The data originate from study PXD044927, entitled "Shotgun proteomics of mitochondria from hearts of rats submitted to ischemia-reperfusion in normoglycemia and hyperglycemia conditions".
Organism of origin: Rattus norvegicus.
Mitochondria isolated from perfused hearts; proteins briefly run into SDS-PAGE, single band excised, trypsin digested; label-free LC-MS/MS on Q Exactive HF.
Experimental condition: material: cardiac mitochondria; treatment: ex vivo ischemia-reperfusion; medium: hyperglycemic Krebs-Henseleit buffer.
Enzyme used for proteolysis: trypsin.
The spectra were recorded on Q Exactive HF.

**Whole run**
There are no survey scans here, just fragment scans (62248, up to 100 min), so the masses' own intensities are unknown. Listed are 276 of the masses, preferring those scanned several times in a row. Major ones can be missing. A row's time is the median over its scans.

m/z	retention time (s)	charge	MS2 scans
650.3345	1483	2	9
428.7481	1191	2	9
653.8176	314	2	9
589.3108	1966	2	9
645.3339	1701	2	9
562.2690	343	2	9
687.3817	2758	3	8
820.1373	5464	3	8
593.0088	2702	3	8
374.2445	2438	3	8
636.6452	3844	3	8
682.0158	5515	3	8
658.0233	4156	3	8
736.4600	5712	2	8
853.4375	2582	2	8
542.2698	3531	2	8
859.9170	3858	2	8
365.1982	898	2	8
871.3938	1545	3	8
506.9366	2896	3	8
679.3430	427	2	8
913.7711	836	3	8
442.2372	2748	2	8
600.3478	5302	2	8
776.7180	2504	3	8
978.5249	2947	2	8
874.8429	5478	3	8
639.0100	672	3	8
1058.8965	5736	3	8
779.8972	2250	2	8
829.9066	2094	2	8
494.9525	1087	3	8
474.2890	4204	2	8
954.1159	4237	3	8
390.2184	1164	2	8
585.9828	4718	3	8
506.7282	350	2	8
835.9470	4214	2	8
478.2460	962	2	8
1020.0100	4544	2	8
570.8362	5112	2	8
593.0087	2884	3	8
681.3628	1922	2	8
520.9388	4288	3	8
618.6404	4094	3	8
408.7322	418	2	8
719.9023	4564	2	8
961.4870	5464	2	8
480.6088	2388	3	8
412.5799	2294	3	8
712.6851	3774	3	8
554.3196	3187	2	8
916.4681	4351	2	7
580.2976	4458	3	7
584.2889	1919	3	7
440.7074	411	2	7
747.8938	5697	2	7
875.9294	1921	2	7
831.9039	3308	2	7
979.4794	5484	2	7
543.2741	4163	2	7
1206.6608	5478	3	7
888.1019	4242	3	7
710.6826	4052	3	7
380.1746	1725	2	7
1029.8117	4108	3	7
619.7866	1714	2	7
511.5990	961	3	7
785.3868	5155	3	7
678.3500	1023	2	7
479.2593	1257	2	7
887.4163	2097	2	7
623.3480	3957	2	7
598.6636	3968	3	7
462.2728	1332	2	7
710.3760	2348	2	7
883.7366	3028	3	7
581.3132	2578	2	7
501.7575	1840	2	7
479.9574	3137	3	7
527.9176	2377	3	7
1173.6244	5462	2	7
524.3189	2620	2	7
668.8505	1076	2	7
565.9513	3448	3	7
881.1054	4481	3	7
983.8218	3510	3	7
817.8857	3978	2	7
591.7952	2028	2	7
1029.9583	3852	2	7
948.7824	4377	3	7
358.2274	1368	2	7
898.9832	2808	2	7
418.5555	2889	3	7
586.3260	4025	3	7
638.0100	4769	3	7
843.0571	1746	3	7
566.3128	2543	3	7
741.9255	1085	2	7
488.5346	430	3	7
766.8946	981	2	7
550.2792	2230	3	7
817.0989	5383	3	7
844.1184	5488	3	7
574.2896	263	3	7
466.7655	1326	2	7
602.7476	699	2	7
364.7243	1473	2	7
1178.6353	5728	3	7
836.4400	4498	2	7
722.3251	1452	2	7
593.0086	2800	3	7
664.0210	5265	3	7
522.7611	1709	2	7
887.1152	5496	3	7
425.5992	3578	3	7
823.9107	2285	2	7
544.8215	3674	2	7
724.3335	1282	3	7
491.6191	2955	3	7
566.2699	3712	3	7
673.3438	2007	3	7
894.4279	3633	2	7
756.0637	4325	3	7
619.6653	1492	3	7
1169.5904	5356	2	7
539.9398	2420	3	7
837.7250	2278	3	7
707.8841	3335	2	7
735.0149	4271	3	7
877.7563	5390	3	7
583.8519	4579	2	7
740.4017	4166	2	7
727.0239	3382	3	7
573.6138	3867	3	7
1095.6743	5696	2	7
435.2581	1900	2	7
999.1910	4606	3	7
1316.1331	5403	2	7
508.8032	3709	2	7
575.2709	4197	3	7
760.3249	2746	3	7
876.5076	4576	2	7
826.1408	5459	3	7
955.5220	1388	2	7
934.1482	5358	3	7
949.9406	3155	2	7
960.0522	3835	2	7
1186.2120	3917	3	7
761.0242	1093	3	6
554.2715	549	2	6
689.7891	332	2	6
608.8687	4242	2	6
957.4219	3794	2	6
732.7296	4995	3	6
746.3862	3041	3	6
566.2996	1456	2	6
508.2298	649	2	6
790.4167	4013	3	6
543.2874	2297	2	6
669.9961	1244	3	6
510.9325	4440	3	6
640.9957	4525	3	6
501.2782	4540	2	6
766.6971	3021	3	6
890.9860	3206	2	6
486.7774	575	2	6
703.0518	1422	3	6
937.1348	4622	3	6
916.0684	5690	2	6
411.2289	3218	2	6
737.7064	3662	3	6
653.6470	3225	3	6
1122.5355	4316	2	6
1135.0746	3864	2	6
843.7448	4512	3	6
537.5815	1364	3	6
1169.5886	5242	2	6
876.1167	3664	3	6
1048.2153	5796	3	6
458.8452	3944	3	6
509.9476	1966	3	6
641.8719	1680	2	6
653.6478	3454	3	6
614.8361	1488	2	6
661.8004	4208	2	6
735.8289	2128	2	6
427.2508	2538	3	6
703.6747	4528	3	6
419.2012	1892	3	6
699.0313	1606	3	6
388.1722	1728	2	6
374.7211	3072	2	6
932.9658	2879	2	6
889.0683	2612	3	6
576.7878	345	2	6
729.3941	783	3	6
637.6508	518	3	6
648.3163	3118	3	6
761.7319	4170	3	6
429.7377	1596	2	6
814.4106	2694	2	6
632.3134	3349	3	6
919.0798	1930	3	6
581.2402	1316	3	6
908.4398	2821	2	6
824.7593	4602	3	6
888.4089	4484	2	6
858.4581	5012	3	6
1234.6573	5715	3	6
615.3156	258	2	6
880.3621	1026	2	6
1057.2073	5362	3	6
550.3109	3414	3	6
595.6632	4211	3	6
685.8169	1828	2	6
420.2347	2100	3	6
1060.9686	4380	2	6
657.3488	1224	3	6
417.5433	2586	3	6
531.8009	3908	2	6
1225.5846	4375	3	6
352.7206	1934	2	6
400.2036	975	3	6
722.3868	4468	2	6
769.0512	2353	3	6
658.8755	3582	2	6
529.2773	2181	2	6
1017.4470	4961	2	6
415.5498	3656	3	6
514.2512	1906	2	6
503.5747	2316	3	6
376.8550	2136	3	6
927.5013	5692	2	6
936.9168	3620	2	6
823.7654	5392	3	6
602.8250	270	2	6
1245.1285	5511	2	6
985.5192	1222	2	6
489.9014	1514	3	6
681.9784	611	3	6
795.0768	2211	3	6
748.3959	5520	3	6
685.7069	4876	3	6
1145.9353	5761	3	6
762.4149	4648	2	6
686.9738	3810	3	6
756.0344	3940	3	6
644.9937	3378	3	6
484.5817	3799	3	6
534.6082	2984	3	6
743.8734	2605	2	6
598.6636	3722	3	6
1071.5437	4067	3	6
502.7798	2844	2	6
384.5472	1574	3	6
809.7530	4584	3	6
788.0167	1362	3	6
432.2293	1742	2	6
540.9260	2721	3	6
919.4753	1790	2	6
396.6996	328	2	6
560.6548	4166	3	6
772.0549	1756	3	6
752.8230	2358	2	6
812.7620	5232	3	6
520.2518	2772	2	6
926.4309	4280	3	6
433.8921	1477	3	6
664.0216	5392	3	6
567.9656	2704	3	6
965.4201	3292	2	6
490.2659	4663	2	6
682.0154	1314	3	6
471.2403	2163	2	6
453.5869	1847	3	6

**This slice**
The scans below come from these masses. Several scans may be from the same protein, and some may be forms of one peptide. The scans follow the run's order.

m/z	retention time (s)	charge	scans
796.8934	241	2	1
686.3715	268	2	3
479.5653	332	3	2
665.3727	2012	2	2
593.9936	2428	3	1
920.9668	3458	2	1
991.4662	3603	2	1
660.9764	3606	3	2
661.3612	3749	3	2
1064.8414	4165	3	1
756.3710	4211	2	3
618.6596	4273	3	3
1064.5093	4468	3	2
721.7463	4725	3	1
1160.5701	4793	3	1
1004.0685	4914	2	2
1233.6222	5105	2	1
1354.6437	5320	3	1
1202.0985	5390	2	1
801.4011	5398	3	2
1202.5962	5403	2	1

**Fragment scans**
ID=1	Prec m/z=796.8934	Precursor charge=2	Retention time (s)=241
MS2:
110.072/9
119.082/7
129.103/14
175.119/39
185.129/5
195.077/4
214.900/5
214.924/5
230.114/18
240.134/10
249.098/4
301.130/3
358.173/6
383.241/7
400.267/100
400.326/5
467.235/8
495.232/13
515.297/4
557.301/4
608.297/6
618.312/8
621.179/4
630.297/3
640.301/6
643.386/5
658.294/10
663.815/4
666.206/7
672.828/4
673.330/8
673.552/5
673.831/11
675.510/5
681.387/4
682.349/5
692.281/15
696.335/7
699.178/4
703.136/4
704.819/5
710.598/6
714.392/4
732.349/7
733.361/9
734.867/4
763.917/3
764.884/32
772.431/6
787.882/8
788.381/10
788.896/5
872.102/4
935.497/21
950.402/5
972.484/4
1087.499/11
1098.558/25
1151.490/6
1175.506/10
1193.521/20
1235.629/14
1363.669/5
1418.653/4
Sequence: TQQHYYEKDPKR (prob. 0.99)
Fragment ions: 110.072 [imm. H] | 175.119 [y1] | 230.114 [b2] | 301.130 [int(HY)] | 358.173 [b3] | 383.241 [y3-NH3] | 400.267 [y3] | 467.235 [a4] | 495.232 [b4] | 515.297 [y4] | 618.312 [y9²⁺] | 630.297 [a5] | 643.386 [y5] | 658.294 [b5] | 673.831 [y10-NH3²⁺] | 682.349 [y10²⁺] | 772.431 [y6] | 788.381 [precursor-NH3²⁺] | 935.497 [y7] | 950.402 [b7] | 1098.558 [y8] | 1175.506 [b9-H2O] | 1193.521 [b9] | 1235.629 [y9] | 1363.669 [y10]

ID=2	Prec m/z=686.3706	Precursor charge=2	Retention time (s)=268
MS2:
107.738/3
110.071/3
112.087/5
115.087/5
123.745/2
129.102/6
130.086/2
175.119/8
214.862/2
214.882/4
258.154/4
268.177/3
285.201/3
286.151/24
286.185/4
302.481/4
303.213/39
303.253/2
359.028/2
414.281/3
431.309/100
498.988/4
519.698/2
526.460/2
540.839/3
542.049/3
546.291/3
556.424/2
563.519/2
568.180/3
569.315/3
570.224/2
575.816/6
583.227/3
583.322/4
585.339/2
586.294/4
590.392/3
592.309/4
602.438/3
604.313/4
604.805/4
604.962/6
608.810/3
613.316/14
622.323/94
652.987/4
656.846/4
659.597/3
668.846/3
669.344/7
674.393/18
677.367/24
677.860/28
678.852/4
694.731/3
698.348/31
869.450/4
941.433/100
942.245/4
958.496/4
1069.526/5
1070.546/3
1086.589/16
Sequence: (ac)-SRPLSDQDKRK (prob. 0.99)
Fragment ions: 112.087 [imm. R-NH3] | 129.102 [y1-H2O] | 130.086 [y1-NH3] | 258.154 [a2] | 285.201 [y2-H2O] | 286.151 [b2] | 286.185 [y2-NH3] | 303.213 [y2] | 414.281 [y3-NH3] | 431.309 [y3] | 583.322 [b5] | 604.313 [b10-H2O²⁺] | 604.805 [b10-NH3²⁺] | 613.316 [b10²⁺] | 674.393 [y5] | 677.367 [precursor-H2O²⁺] | 677.860 [precursor-NH3²⁺] | 698.348 [b6] | 941.433 [b8] | 1069.526 [b9] | 1086.589 [y9]

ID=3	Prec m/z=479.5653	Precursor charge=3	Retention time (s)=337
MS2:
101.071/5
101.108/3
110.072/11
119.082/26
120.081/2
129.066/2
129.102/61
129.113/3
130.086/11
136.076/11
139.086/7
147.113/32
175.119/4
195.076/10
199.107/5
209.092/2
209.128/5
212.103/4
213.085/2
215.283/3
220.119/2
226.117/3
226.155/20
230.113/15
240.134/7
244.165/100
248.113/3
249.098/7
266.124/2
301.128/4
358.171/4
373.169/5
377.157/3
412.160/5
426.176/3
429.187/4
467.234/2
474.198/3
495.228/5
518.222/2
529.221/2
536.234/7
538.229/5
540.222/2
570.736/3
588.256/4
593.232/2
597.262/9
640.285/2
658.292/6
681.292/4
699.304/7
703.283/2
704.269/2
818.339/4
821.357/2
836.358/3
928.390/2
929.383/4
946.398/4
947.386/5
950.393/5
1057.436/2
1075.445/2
Against scan 1, the neutral mass is about 156.10 Da lighter. The peaks in common include that scan's b2, b3, b4, b5 and b7. Shifted by that mass: that scan's y3 to 244.165 (y2 here).
Sequence: TQQHYYEKDPK (prob. 0.99)
Fragment ions: 101.071 [imm. Q] | 101.108 [imm. K] | 110.072 [imm. H] | 129.102 [y1-H2O] | 130.086 [y1-NH3] | 136.076 [imm. Y] | 147.113 [y1] | 212.103 [b2-H2O] | 213.085 [b2-NH3] | 226.155 [y2-H2O] | 230.113 [b2] | 244.165 [y2] | 266.124 [int(QH)] | 301.128 [int(HY)] | 358.171 [b3] | 373.169 [int(EKD)] | 429.187 [int(QHY)] | 467.234 [a4] | 495.228 [b4] | 536.234 [int(YEKD)] | 588.256 [b9-H2O²⁺] | 593.232 [int(HYYE)] | 597.262 [b9²⁺] | 640.285 [b5-H2O] | 658.292 [b5] | 821.357 [b6] | 950.393 [b7]

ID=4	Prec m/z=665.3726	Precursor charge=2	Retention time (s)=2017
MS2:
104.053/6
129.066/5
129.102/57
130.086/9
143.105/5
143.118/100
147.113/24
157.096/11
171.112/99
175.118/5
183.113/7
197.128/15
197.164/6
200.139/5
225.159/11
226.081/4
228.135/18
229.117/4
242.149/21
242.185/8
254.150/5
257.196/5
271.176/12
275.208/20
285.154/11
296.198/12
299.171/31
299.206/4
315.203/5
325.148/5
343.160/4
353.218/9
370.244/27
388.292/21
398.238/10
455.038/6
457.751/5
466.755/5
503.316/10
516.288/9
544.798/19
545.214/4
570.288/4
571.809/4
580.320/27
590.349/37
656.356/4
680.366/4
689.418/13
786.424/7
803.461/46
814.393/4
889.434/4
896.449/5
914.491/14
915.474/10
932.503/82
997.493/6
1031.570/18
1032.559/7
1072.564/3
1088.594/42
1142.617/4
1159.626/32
Sequence: GLAGVENVSDLKK (prob. 0.99)
Fragment ions: 129.066 [int(AG)] | 129.102 [y1-H2O] | 130.086 [y1-NH3] | 143.118 [a2] | 147.113 [y1] | 157.096 [int(GV)] | 171.112 [b2] | 228.135 [int(AGV)] | 229.117 [int(VE)] | 242.149 [b3] | 242.185 [int(LK)] | 257.196 [y2-H2O] | 271.176 [a4] | 275.208 [y2] | 299.171 [b4] | 325.148 [int(VEN-H2O)] | 343.160 [int(VEN)] | 370.244 [a5] | 388.292 [y3] | 398.238 [b5] | 457.751 [y8-H2O²⁺] | 466.755 [y8²⁺] | 503.316 [y4] | 516.288 [y9²⁺] | 544.798 [y10²⁺] | 571.809 [y11-NH3²⁺] | 580.320 [y11²⁺] | 590.349 [y5] | 689.418 [y6] | 803.461 [y7] | 914.491 [y8-H2O] | 915.474 [y8-NH3] | 932.503 [y8] | 1031.570 [y9] | 1088.594 [y10] | 1159.626 [y11]

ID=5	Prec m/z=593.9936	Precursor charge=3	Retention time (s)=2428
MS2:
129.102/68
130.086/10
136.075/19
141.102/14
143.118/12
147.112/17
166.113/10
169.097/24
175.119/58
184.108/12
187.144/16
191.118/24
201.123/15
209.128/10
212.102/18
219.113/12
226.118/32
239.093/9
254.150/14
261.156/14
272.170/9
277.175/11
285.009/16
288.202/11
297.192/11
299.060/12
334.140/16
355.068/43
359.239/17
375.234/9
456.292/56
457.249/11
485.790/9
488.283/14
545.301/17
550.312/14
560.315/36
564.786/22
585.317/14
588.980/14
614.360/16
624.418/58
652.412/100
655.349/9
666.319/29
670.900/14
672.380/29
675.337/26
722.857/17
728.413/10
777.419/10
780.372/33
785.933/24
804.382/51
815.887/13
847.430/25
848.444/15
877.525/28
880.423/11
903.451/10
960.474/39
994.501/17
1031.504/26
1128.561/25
Sequence: RVTVPVPAGVEDGQTVR (prob. 0.99)
Fragment ions: 175.119 [y1] | 226.118 [int(PAG)] | 277.175 [b5²⁺] | 375.234 [y3] | 456.292 [b4] | 560.315 [y5] | 564.786 [y11²⁺] | 624.418 [a6] | 652.412 [b6] | 675.337 [y6] | 804.382 [y7] | 877.525 [b9] | 903.451 [y8] | 960.474 [y9] | 1031.504 [y10] | 1128.561 [y11]

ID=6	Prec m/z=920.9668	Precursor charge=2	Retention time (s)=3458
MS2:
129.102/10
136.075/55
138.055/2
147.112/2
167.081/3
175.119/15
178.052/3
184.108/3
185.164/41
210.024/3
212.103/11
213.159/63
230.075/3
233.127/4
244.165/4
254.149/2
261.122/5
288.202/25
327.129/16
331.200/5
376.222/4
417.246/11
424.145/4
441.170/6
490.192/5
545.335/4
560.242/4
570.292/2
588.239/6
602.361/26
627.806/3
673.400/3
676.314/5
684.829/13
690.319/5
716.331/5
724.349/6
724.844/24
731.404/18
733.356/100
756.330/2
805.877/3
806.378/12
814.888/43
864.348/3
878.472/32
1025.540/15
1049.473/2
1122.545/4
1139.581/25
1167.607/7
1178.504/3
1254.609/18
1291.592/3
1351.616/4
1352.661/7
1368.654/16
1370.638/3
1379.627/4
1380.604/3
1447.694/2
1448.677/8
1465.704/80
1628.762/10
Sequence: VLYPNDNFFEGKELR (prob. 0.99)
Fragment ions: 136.075 [imm. Y] | 175.119 [y1] | 184.108 [int(PN-CO)] | 185.164 [a2] | 212.103 [int(PN)] | 213.159 [b2] | 230.075 [int(ND)] | 233.127 [int(YP-CO)] | 261.122 [int(YP)] | 288.202 [y2] | 327.129 [int(PND)] | 376.222 [b3] | 417.246 [y3] | 441.170 [int(PNDN)] | 490.192 [int(YPND)] | 545.335 [y4] | 570.292 [y9²⁺] | 588.239 [int(PNDNF)] | 602.361 [y5] | 627.806 [y10²⁺] | 676.314 [y11-NH3²⁺] | 684.829 [y11²⁺] | 724.349 [y12-H2O²⁺] | 724.844 [y12-NH3²⁺] | 731.404 [y6] | 733.356 [y12²⁺] | 805.877 [y13-H2O²⁺] | 806.378 [y13-NH3²⁺] | 814.888 [y13²⁺] | 878.472 [y7] | 1025.540 [y8] | 1139.581 [y9] | 1254.609 [y10] | 1351.616 [y11-NH3] | 1368.654 [y11] | 1447.694 [y12-H2O] | 1448.677 [y12-NH3] | 1465.704 [y12] | 1628.762 [y13]

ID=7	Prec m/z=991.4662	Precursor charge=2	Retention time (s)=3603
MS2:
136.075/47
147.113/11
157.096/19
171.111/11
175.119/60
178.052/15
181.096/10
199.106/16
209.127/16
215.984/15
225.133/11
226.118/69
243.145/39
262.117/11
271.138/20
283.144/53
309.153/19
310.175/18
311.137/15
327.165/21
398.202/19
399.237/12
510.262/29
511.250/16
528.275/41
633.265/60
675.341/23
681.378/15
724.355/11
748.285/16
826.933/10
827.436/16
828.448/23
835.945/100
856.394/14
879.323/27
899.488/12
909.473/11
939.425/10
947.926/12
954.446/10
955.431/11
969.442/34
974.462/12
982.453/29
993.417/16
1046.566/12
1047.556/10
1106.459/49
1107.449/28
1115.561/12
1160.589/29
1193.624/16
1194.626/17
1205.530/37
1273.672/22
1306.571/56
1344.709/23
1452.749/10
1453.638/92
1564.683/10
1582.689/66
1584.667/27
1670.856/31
Sequence: GVNKEFTVNIMDTC(nem)ER at M+1 (prob. 0.99)
Fragment ions: 157.096 [b2] | 175.119 [y1] | 243.145 [a3] | 271.138 [b3] | 399.237 [b4] | 510.262 [b5-H2O] | 511.250 [b5-NH3] | 528.275 [b5] | 633.265 [y4] | 675.341 [b6] | 748.285 [y5] | 879.323 [y6] | 982.453 [precursor-NH3²⁺] | 1106.459 [y8] | 1205.530 [y9] | 1306.571 [y10] | 1453.638 [y11] | 1564.683 [y12-H2O] | 1582.689 [y12]

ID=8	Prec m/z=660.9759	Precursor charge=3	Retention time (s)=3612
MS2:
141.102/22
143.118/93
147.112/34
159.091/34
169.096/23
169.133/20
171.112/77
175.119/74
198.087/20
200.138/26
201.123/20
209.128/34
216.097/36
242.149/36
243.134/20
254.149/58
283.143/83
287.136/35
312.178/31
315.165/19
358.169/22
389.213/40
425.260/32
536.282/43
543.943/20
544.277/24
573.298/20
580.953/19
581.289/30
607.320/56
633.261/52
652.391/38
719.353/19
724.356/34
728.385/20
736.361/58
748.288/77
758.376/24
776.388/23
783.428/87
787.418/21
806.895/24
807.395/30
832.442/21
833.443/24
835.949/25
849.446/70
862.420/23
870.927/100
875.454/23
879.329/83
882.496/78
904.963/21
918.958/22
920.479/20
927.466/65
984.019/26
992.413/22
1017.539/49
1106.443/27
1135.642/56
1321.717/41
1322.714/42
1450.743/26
Sequence: GVNKEFTVNIMDTC(nem)ER (prob. 0.90)
Fragment ions: 175.119 [y1] | 287.136 [y2-NH3] | 633.261 [y4] | 748.288 [y5] | 758.376 [b7-H2O] | 776.388 [b7] | 875.454 [b8] | 879.329 [y6] | 992.413 [y7] | 1106.443 [y8]

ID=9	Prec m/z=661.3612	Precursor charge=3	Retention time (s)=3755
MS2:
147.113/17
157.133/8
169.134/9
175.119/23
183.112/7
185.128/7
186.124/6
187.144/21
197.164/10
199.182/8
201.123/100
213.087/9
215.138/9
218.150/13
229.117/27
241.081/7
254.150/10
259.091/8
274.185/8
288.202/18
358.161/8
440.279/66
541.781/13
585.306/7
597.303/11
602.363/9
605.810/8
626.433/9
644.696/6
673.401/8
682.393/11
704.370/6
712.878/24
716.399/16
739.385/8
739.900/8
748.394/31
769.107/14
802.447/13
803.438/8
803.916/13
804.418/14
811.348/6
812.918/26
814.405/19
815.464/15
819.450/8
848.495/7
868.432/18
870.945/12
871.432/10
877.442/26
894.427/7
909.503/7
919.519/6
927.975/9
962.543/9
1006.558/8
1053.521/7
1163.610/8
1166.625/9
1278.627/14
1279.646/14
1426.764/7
Sequence: KLLSYVDDEAFIRDVAK (prob. 0.99)
Fragment ions: 147.113 [y1] | 169.134 [b3-H2O²⁺] | 201.123 [y2-NH3] | 218.150 [y2] | 802.447 [b7-NH3] | 814.405 [y14²⁺] | 819.450 [b7] | 848.495 [y7] | 870.945 [y15²⁺] | 919.519 [y8] | 1163.610 [y10] | 1278.627 [y11]

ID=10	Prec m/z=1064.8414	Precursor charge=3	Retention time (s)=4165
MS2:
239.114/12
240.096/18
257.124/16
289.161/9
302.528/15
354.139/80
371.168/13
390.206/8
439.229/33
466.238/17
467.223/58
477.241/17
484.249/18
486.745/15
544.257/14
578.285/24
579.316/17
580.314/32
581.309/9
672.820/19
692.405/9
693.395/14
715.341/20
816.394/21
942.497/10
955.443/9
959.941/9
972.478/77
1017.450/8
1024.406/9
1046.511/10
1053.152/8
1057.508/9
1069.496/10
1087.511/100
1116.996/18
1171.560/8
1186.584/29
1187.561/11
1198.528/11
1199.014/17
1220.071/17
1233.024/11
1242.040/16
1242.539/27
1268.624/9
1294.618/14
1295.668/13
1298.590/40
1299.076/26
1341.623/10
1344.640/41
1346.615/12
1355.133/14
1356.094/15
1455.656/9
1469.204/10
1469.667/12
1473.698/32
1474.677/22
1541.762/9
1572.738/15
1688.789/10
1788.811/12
Sequence: QQNLILSYAEDETDVEGTVN(deam)GVTHTSTGGR (prob. 0.99)
Fragment ions: 239.114 [b2-H2O] | 240.096 [b2-NH3] | 257.124 [b2] | 289.161 [y3] | 354.139 [b3-NH3] | 371.168 [b3] | 390.206 [y4] | 439.229 [int(VTHT)] | 466.238 [b4-H2O] | 467.223 [b4-NH3] | 477.241 [y5] | 484.249 [b4] | 486.745 [y10²⁺] | 544.257 [y11²⁺] | 578.285 [y6] | 579.316 [b5-H2O] | 580.314 [b5-NH3] | 672.820 [y14²⁺] | 692.405 [b6-H2O] | 693.395 [b6-NH3] | 715.341 [y7] | 816.394 [y8] | 942.497 [b8-H2O] | 955.443 [y10-NH3] | 972.478 [y10] | 1069.496 [y11-H2O] | 1087.511 [y11] | 1116.996 [y22²⁺] | 1186.584 [y12] | 1198.528 [y23²⁺] | 1233.024 [y24-H2O²⁺] | 1242.040 [y24²⁺] | 1242.539 [y24²⁺ 13C] | 1298.590 [y25²⁺] | 1344.640 [y14] | 1346.615 [y26-NH3²⁺] | 1355.133 [y26²⁺] | 1455.656 [y15-H2O] | 1473.698 [y15] | 1572.738 [y16] | 1788.811 [y18]

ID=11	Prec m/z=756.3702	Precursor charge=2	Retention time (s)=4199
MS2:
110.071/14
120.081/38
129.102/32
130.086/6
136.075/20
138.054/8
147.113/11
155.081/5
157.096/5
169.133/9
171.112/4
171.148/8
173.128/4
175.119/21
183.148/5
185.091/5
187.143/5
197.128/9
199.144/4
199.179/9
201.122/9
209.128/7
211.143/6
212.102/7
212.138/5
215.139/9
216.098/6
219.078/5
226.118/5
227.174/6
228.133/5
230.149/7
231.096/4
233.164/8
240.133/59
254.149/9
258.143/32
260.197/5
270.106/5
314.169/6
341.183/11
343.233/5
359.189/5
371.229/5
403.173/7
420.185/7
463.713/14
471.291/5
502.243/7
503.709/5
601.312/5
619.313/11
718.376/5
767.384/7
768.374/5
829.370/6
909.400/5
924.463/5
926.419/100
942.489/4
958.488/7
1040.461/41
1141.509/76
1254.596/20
Sequence: GSIITNPC(nem)VVC(nem)R (prob. 0.99)
Fragment ions: 171.148 [int(VV-CO)] | 173.128 [int(SI-CO)] | 175.119 [y1] | 187.143 [int(IT-CO)] | 197.128 [int(IT-H2O)] | 199.144 [int(VV)] | 199.179 [int(II-CO)] | 201.122 [int(SI)] | 212.102 [int(NP)] | 215.139 [int(IT)] | 216.098 [int(TN)] | 227.174 [int(II)] | 230.149 [a3] | 240.133 [b3-H2O] | 258.143 [b3] | 343.233 [a4] | 371.229 [b4] | 403.173 [y2] | 463.713 [y6²⁺] | 502.243 [y3] | 601.312 [y4] | 829.370 [y5] | 909.400 [y6-NH3] | 926.419 [y6] | 1040.461 [y7] | 1141.509 [y8] | 1254.596 [y9]

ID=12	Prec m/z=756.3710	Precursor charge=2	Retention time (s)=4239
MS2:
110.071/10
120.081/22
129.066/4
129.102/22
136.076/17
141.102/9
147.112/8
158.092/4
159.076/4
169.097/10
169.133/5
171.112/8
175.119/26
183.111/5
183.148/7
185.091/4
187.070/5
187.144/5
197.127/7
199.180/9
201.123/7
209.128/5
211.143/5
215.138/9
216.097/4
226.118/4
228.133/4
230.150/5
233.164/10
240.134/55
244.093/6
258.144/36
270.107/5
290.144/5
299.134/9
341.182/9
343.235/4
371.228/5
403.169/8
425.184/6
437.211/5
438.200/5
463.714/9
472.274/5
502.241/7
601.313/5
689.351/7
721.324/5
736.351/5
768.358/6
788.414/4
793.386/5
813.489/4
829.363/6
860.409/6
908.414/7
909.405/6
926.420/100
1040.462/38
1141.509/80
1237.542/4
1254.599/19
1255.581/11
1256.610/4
The same precursor as scan 11. Shared peaks include scan 11's y3, y4, y5, y6, y6²⁺, y7, y8 and y9.
Sequence: GSIITNPC(nem)VVC(nem)R (prob. 0.99)
Fragment ions: 158.092 [y1-NH3] | 175.119 [y1] | 183.111 [int(SI-H2O)] | 187.144 [int(IT-CO)] | 197.127 [int(IT-H2O)] | 201.123 [int(SI)] | 215.138 [int(IT)] | 216.097 [int(TN)] | 230.150 [a3] | 240.134 [b3-H2O] | 258.144 [b3] | 343.235 [a4] | 371.228 [b4] | 425.184 [int(PC(nem)V)] | 463.714 [y6²⁺] | 472.274 [b5] | 502.241 [y3] | 601.313 [y4] | 829.363 [y5] | 926.420 [y6] | 1040.462 [y7] | 1141.509 [y8] | 1254.599 [y9]

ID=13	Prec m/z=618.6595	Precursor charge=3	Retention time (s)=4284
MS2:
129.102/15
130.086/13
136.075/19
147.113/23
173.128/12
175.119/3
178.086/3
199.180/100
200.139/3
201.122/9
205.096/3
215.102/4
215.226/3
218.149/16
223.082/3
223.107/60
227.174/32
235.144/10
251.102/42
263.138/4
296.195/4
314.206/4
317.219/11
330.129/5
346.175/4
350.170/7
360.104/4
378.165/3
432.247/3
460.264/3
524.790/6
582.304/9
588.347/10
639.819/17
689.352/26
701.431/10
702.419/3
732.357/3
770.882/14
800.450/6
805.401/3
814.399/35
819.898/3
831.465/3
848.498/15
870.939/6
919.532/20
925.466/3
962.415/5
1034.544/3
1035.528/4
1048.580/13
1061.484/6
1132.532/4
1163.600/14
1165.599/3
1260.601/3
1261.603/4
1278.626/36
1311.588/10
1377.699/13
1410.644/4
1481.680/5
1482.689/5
Relative to scan 9, the neutral mass is about 128.11 Da lighter. Recurring here: that scan's y1, y2, y7, y8, y10, y11, y14²⁺ and y15²⁺.
Sequence: LLSYVDDEAFIRDVAK (prob. 0.99)
Fragment ions: 129.102 [y1-H2O] | 130.086 [y1-NH3] | 136.075 [imm. Y] | 147.113 [y1] | 199.180 [a2] | 200.139 [y2-H2O] | 201.122 [y2-NH3] | 215.102 [int(VD)] | 218.149 [y2] | 223.107 [int(SY-CO)] | 227.174 [b2] | 235.144 [int(YV-CO)] | 251.102 [int(SY)] | 263.138 [int(YV)] | 296.195 [b3-H2O] | 314.206 [b3] | 317.219 [y3] | 330.129 [int(VDD)] | 350.170 [int(SYV)] | 360.104 [int(DDE)] | 378.165 [int(YVD)] | 432.247 [y4] | 460.264 [y8²⁺] | 524.790 [y9²⁺] | 582.304 [y10²⁺] | 588.347 [y5] | 639.819 [y11²⁺] | 689.352 [y12²⁺] | 701.431 [y6] | 770.882 [y13²⁺] | 805.401 [y14-H2O²⁺] | 814.399 [y14²⁺] | 831.465 [y7-NH3] | 848.498 [y7] | 870.939 [y15²⁺] | 919.532 [y8] | 1048.580 [y9] | 1163.600 [y10] | 1261.603 [y11-NH3] | 1278.626 [y11] | 1377.699 [y12]

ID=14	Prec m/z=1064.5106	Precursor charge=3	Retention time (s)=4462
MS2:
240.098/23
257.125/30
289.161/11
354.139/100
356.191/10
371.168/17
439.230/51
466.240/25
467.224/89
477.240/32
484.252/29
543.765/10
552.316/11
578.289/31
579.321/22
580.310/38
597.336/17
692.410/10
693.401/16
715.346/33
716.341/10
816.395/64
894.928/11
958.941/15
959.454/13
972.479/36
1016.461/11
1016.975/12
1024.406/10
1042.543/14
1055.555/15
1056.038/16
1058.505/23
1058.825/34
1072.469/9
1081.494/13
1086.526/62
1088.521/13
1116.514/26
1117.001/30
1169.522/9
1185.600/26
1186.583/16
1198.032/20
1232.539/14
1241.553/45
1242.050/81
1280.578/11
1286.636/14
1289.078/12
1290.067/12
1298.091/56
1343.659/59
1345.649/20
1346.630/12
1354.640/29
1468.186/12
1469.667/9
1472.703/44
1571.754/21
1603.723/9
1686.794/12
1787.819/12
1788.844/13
Against scan 10, this peptide measures about 0.99 Da lighter. The peaks in common include that scan's b3, b4, y3, y5, y6, y7, y8 and y10. Moved by the same mass, divided by the ion's charge: that scan's y11 to 1086.526, y11²⁺ to 543.765, y12 to 1185.600, y14 to 1343.659, y15 to 1472.703.
Sequence: QQNLILSYAEDETDVEGTVNGVTHTSTGGR (prob. 0.99)
Fragment ions: 240.098 [b2-NH3] | 257.125 [b2] | 289.161 [y3] | 354.139 [b3-NH3] | 356.191 [int(QNL)] | 371.168 [b3] | 439.230 [int(VTHT)] | 466.240 [b4-H2O] | 467.224 [b4-NH3] | 477.240 [y5] | 484.252 [b4] | 543.765 [y11²⁺] | 578.289 [y6] | 579.321 [b5-H2O] | 580.310 [b5-NH3] | 597.336 [b5] | 692.410 [b6-H2O] | 693.401 [b6-NH3] | 715.346 [y7] | 816.395 [y8] | 958.941 [y19²⁺] | 972.479 [y10] | 1016.461 [y20²⁺] | 1058.505 [precursor-H2O³⁺] | 1058.825 [precursor-NH3³⁺] | 1072.469 [y21-NH3²⁺] | 1086.526 [y11] | 1116.514 [y22²⁺] | 1185.600 [y12] | 1198.032 [y23²⁺] | 1232.539 [y24-H2O²⁺] | 1241.553 [y24²⁺] | 1242.050 [y24²⁺ 13C] | 1286.636 [y13] | 1289.078 [y25-H2O²⁺] | 1298.091 [y25²⁺] | 1343.659 [y14] | 1345.649 [y26-H2O²⁺] | 1354.640 [y26²⁺] | 1468.186 [y28²⁺] | 1472.703 [y15] | 1571.754 [y16] | 1603.723 [b14-NH3] | 1686.794 [y17] | 1787.819 [y18]

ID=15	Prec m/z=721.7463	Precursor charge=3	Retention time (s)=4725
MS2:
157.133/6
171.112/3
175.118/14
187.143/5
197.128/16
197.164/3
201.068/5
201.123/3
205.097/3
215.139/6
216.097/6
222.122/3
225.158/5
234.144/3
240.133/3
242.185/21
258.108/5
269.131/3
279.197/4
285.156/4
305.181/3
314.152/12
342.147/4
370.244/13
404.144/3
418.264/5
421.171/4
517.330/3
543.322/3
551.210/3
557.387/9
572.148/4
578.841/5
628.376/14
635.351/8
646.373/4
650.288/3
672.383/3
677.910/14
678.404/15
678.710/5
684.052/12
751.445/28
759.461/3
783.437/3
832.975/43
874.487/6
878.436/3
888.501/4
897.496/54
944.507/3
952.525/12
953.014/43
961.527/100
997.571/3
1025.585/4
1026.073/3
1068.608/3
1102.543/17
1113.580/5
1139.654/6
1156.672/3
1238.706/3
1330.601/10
Sequence: LKQEYFVVAATLQDIIRR (prob. 0.99)
Fragment ions: 171.112 [int(VA)] | 175.118 [y1] | 187.143 [int(TL-CO)] | 197.128 [int(TL-H2O)] | 215.139 [int(TL)] | 225.158 [b2-NH3] | 242.185 [b2] | 258.108 [int(QE)] | 279.197 [y4²⁺] | 370.244 [b3] | 421.171 [int(QEY)] | 543.322 [y9²⁺] | 557.387 [y4] | 578.841 [y10²⁺] | 628.376 [y11²⁺] | 677.910 [y12²⁺] | 684.052 [y17³⁺] | 751.445 [y13²⁺] | 832.975 [y14²⁺] | 897.496 [y15²⁺] | 952.525 [y16-H2O²⁺] | 953.014 [y16-NH3²⁺] | 961.527 [y16²⁺] | 997.571 [y8-NH3] | 1068.608 [y9-NH3] | 1139.654 [y10-NH3] | 1156.672 [y10]
Likely interfering peptide: IC(nem)C(nem)DLEVLASK [z=2] - 234.144 [y2] | 305.181 [y3] | 342.147 [b2] | 418.264 [y4] | 517.330 [y5] | 646.373 [y6] | 759.461 [y7] | 874.487 [y8] | 1102.543 [y9] | 1330.601 [y10]

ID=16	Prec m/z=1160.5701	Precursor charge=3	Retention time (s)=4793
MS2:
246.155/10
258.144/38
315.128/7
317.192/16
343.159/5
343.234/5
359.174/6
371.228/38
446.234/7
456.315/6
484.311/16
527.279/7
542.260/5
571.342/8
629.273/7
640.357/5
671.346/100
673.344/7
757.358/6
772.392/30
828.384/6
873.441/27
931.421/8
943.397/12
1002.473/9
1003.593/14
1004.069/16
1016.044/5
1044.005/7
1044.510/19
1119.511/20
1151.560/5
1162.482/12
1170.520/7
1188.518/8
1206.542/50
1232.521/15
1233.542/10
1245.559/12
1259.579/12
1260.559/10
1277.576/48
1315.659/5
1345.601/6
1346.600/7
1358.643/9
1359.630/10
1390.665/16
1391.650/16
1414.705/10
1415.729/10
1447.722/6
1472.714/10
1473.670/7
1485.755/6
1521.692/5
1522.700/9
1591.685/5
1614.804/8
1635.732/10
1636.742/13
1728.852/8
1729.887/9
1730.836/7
Sequence: GLSISGN(deam)GPC(nem)LGFRKPEQPYQWLSYQEVAK at M+1 (prob. 0.35); or VQTEKSSIMFM(ox)QSIDSVSMPVTLSRTYNQR (prob. 0.15)
Fragment ions for the leading candidate: 258.144 [b3] | 343.234 [a4] | 371.228 [b4] | 1414.705 [y11]

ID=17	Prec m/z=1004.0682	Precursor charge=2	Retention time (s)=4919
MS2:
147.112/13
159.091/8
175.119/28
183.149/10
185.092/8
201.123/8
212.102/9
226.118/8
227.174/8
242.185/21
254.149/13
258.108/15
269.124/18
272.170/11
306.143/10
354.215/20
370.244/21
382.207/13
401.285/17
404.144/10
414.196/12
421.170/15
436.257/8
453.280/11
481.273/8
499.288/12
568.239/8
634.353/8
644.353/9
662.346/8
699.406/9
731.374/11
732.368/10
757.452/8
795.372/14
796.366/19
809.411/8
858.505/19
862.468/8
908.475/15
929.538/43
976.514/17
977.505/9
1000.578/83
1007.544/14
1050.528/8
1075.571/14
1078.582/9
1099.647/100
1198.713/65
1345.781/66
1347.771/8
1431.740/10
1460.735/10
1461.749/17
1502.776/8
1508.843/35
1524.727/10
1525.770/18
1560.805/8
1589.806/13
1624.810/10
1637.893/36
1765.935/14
Relative to scan 15, the neutral mass is about 156.10 Da lighter. The peaks in common include scan 15's b2, b3 and y1. Shifted by that mass: that scan's y4 to 401.285 (y3 here), y10 to 1000.578 (y9 here).
Sequence: LKQEYFVVAATLQDIIR (prob. 0.99)
Fragment ions: 175.119 [y1] | 227.174 [int(II)] | 242.185 [b2] | 258.108 [int(QE)] | 370.244 [b3] | 401.285 [y3] | 421.170 [int(QEY)] | 481.273 [b4-H2O] | 499.288 [b4] | 568.239 [int(QEYF)] | 634.353 [a5] | 662.346 [b5] | 757.452 [y6] | 809.411 [b6] | 858.505 [y7] | 908.475 [b7] | 929.538 [y8] | 1000.578 [y9] | 1007.544 [b8] | 1078.582 [b9] | 1099.647 [y10] | 1198.713 [y11] | 1345.781 [y12] | 1508.843 [y13] | 1589.806 [b14-NH3] | 1637.893 [y14] | 1765.935 [y15]

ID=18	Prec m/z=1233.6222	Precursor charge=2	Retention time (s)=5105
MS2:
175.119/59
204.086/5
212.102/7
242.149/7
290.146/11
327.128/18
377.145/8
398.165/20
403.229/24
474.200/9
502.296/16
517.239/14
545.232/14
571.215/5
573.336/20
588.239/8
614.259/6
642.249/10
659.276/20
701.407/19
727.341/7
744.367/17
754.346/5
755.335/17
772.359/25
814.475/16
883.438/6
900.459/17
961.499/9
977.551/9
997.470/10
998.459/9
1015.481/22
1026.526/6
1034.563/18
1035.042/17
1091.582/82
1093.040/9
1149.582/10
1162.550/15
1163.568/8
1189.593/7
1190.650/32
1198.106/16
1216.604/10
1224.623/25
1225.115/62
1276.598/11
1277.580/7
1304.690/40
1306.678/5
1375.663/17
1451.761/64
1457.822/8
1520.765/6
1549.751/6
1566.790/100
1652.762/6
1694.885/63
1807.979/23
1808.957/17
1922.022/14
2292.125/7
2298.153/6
Sequence: APNDFNLKDFNVGGYIQAVLDR (prob. 0.99)
Fragment ions: 175.119 [y1] | 212.102 [int(PN)] | 242.149 [int(IQ)] | 290.146 [y2] | 327.128 [int(PND)] | 377.145 [int(NDF)] | 398.165 [b4] | 403.229 [y3] | 474.200 [int(PNDF)] | 502.296 [y4] | 517.239 [a5] | 545.232 [b5] | 573.336 [y5] | 588.239 [int(PNDFN)] | 642.249 [b6-NH3] | 659.276 [b6] | 744.367 [a7] | 754.346 [b7-H2O] | 755.335 [b7-NH3] | 772.359 [b7] | 814.475 [y7] | 883.438 [b16²⁺] | 900.459 [b8] | 961.499 [y17²⁺] | 977.551 [y8] | 997.470 [b9-H2O] | 998.459 [b9-NH3] | 1015.481 [b9] | 1026.526 [y18-NH3²⁺] | 1034.563 [y9] | 1035.042 [y18²⁺] | 1091.582 [y10] | 1149.582 [y20²⁺] | 1162.550 [b10] | 1189.593 [y21-NH3²⁺] | 1190.650 [y11] | 1198.106 [y21²⁺] | 1224.623 [precursor-H2O²⁺] | 1225.115 [precursor-NH3²⁺] | 1276.598 [b11] | 1304.690 [y12] | 1375.663 [b12] | 1451.761 [y13] | 1549.751 [y14-NH3] | 1566.790 [y14] | 1652.762 [b15] | 1694.885 [y15] | 1807.979 [y16] | 1922.022 [y17] | 2292.125 [b21] | 2298.153 [y20]

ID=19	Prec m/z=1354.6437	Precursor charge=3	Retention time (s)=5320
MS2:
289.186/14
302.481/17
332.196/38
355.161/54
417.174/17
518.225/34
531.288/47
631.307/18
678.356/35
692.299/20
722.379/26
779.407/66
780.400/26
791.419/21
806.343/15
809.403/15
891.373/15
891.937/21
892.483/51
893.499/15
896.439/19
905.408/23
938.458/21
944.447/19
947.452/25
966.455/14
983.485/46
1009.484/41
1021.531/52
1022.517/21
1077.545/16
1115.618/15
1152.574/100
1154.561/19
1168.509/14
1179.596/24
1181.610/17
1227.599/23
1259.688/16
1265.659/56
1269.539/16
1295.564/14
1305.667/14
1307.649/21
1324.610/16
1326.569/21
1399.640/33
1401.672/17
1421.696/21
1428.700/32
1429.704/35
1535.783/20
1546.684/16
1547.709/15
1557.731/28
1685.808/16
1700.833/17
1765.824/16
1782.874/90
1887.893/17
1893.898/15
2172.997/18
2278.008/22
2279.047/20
Sequence: KIFGEFSSSPFGDFQNVFDQPQEYIMELTFNQAAK at M+2 (prob. 0.98)
Fragment ions: 289.186 [y3] | 355.161 [int(PQE)] | 417.174 [int(PFGD)] | 518.225 [int(PQEY)] | 531.288 [y5] | 631.307 [int(PQEYI)] | 678.356 [y6] | 692.299 [int(PFGDFQ)] | 722.379 [b6] | 779.407 [y7] | 791.419 [b7-H2O] | 809.403 [b7] | 891.937 [y15²⁺] | 892.483 [y8] | 896.439 [b8] | 944.447 [b17²⁺] | 947.452 [y16-NH3²⁺] | 966.455 [b9-NH3] | 983.485 [b9] | 1009.484 [b18-NH3²⁺] | 1021.531 [y9] | 1152.574 [y10] | 1227.599 [b11] | 1265.659 [y11] | 1399.640 [b13] | 1428.700 [y12] | 1429.704 [y12 13C] | 1557.731 [y13] | 1685.808 [y14] | 1765.824 [y15-NH3] | 1782.874 [y15] | 1887.893 [b17] | 1893.898 [y16-NH3] | 2172.997 [y18] | 2278.008 [b20]

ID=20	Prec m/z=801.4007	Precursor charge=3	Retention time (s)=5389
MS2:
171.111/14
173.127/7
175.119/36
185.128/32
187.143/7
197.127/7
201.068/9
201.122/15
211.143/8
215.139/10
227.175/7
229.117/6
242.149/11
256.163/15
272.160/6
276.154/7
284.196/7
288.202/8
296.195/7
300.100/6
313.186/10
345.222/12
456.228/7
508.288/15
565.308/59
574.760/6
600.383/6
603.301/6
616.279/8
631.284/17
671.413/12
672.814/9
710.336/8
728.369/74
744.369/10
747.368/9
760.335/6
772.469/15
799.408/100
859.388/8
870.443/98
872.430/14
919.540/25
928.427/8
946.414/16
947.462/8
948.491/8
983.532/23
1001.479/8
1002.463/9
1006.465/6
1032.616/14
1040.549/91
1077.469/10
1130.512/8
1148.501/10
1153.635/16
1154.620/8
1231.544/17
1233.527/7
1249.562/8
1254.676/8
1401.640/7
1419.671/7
Sequence: LAAC(nem)FLDSMATLGLAAYGYGIR (prob. 0.99)
Fragment ions: 171.111 [int(LG)] | 175.119 [y1] | 185.128 [b2] | 187.143 [int(TL-CO)] | 197.127 [int(TL-H2O)] | 201.122 [int(LD-CO)] | 215.139 [int(TL)] | 229.117 [int(LD)] | 242.149 [int(GLA)] | 256.163 [b3] | 272.160 [int(TLG)] | 284.196 [int(LGL)] | 288.202 [y2] | 300.100 [int(AC(nem))] | 313.186 [int(GLAA)] | 345.222 [y3] | 508.288 [y4] | 565.308 [y5] | 631.284 [b5] | 728.369 [y6] | 744.369 [b6] | 799.408 [y7] | 859.388 [b7] | 870.443 [y8] | 928.427 [b8-H2O] | 983.532 [y9] | 1040.549 [y10] | 1077.469 [b9] | 1130.512 [b10-H2O] | 1148.501 [b10] | 1153.635 [y11] | 1231.544 [b11-H2O] | 1249.562 [b11] | 1254.676 [y12] | 1401.640 [b13-H2O] | 1419.671 [b13]

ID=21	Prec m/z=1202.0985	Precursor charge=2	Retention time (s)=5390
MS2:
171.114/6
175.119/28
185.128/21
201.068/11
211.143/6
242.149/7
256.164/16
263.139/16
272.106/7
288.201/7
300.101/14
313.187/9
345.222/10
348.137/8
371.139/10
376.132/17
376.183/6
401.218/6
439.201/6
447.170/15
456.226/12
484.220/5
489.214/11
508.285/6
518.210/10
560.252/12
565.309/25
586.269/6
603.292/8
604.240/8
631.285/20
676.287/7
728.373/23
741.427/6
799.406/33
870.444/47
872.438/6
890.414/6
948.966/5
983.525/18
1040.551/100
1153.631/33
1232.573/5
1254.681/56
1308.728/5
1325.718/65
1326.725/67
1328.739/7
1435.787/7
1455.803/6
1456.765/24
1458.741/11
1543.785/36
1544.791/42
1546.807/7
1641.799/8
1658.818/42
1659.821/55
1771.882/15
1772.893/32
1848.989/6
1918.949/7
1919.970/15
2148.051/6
Sequence: LAAC(nem)FLDSMATLGLAAYGYGIR at M+1 (prob. 0.99)
Fragment ions: 171.114 [int(LG)] | 175.119 [y1] | 185.128 [b2] | 242.149 [int(GLA)] | 256.164 [b3] | 272.106 [int(AC(nem)-CO)] | 288.201 [y2] | 300.101 [int(AC(nem))] | 313.187 [int(GLAA)] | 345.222 [y3] | 348.137 [int(C(nem)F-CO)] | 371.139 [int(AAC(nem))] | 376.132 [int(C(nem)F)] | 376.183 [int(FLD)] | 447.170 [int(AC(nem)F)] | 456.226 [a4] | 484.220 [b4] | 489.214 [int(C(nem)FL)] | 508.285 [y4] | 560.252 [int(AC(nem)FL)] | 565.309 [y5] | 603.292 [a5] | 604.240 [int(C(nem)FLD)] | 631.285 [b5] | 728.373 [y6] | 799.406 [y7] | 870.444 [y8] | 983.525 [y9] | 1040.551 [y10] | 1153.631 [y11] | 1254.681 [y12] | 1325.718 [y13] | 1326.725 [y13 13C] | 1456.765 [y14] | 1543.785 [y15] | 1544.791 [y15 13C] | 1641.799 [y16-NH3] | 1658.818 [y16] | 1659.821 [y16 13C] | 1771.882 [y17] | 1772.893 [y17 13C] | 1918.949 [y18]

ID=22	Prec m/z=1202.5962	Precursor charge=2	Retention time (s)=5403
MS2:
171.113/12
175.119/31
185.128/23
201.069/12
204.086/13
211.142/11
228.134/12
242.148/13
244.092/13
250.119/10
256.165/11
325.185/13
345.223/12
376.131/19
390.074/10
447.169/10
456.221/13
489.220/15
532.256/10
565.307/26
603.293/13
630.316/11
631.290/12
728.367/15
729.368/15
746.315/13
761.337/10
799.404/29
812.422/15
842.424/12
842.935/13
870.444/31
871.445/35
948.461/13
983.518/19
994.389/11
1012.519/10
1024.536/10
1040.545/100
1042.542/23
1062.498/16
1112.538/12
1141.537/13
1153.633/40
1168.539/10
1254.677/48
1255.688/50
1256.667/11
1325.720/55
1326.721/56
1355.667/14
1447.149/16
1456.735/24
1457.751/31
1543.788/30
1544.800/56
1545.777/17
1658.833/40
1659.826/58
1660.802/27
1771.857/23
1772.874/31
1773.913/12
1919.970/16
Sequence: LAAC(nem)FLDSMATLGLAAYGYGIR at M+2 (prob. 0.99)
Fragment ions: 175.119 [y1] | 185.128 [b2] | 242.148 [int(GLA)] | 256.165 [b3] | 345.223 [y3] | 447.169 [int(AC(nem)F)] | 565.307 [y5] | 603.293 [a5] | 631.290 [b5] | 728.367 [y6] | 729.368 [y6 13C] | 799.404 [y7] | 870.444 [y8] | 871.445 [y8 13C] | 983.518 [y9] | 1040.545 [y10] | 1153.633 [y11] | 1254.677 [y12] | 1255.688 [y12 13C] | 1325.720 [y13] | 1326.721 [y13 13C] | 1456.735 [y14] | 1543.788 [y15] | 1544.800 [y15 13C] | 1658.833 [y16] | 1659.826 [y16 13C]

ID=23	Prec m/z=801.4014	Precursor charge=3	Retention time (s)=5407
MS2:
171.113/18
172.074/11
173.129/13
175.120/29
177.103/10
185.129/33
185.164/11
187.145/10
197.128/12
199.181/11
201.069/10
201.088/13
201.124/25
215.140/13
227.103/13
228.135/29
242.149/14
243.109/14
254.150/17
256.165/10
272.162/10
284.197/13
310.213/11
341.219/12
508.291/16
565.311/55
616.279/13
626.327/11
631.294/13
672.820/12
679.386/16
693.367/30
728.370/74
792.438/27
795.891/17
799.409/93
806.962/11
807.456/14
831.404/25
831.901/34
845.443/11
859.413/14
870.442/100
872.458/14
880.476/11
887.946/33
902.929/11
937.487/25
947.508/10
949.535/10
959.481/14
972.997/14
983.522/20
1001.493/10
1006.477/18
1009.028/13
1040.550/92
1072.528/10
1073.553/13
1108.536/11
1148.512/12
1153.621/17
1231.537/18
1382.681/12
The same precursor as scan 20 and at about the same time. Recurring here: scan 20's y4, y5, y6, y7, y8, y9, y10 and y11.
Sequence: LAAC(nem)FLDSMATLGLAAYGYGIR (prob. 0.99)
Fragment ions: 171.113 [int(LG)] | 175.120 [y1] | 185.129 [b2] | 187.145 [int(TL-CO)] | 197.128 [int(TL-H2O)] | 215.140 [int(TL)] | 242.149 [int(GLA)] | 254.150 [int(TLG-H2O)] | 256.165 [b3] | 272.162 [int(TLG)] | 284.197 [int(LGL)] | 508.291 [y4] | 565.311 [y5] | 631.294 [b5] | 728.370 [y6] | 799.409 [y7] | 831.404 [a7] | 859.413 [b7] | 870.442 [y8] | 983.522 [y9] | 1040.550 [y10] | 1148.512 [b10] | 1153.621 [y11] | 1231.537 [b11-H2O]

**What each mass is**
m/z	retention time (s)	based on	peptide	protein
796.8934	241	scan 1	TQQHYYEKDPKR	a variant or close relative of Pygm
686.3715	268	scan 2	(ac)-SRPLSDQDKRK	Pygm
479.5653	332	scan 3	TQQHYYEKDPK	a variant or close relative of Pygm
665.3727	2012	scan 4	GLAGVENVSDLKK	Pygm
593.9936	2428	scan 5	RVTVPVPAGVEDGQTVR	Dnaja3
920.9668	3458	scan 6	VLYPNDNFFEGKELR	a variant or close relative of Pygm
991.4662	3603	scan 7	GVNKEFTVNIMDTC(nem)ER at M+1	Dnaja3
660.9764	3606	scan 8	GVNKEFTVNIMDTC(nem)ER	Dnaja3
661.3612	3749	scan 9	KLLSYVDDEAFIRDVAK	a variant or close relative of Pygm
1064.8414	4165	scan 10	QQNLILSYAEDETDVEGTVN(deam)GVTHTSTGGR	Dnaja3
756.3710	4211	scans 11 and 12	GSIITNPC(nem)VVC(nem)R	Dnaja3
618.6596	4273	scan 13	LLSYVDDEAFIRDVAK	a variant or close relative of Pygm
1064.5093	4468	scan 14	QQNLILSYAEDETDVEGTVNGVTHTSTGGR	Dnaja3
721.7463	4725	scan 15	LKQEYFVVAATLQDIIRR	Pygm (or a close relative)
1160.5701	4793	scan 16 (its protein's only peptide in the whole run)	GLSISGN(deam)GPC(nem)LGFRKPEQPYQWLSYQEVAK at M+1 (only a guess)	Acsl6, if the peptide is right (rests on one peptide)
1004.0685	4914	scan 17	LKQEYFVVAATLQDIIR	Pygm (or a close relative)
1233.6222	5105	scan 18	APNDFNLKDFNVGGYIQAVLDR	a variant or close relative of Pygm
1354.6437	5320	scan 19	KIFGEFSSSPFGDFQNVFDQPQEYIMELTFNQAAK at M+2	Dnaja3
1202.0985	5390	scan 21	LAAC(nem)FLDSMATLGLAAYGYGIR at M+1	Pygm (or a close relative)
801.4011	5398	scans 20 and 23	LAAC(nem)FLDSMATLGLAAYGYGIR	Pygm (or a close relative)
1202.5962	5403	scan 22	LAAC(nem)FLDSMATLGLAAYGYGIR at M+2	Pygm (or a close relative)

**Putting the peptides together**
- Scans 1, 2, 3, 4, 6, 9, 13, 15, 17, 18, 20, 21, 22 and 23: 11 peptides of Glycogen phosphorylase, muscle form (Pygm, P09812) or of its close relatives.
- Scans 5, 7, 8, 10, 11, 12, 14 and 19: 5 peptides of DnaJ homolog subfamily A member 3, mitochondrial (Dnaja3, A6K4R9). These scans cover residues 188-238, 282-293, 303-319 and 420-449 of its 480 residues.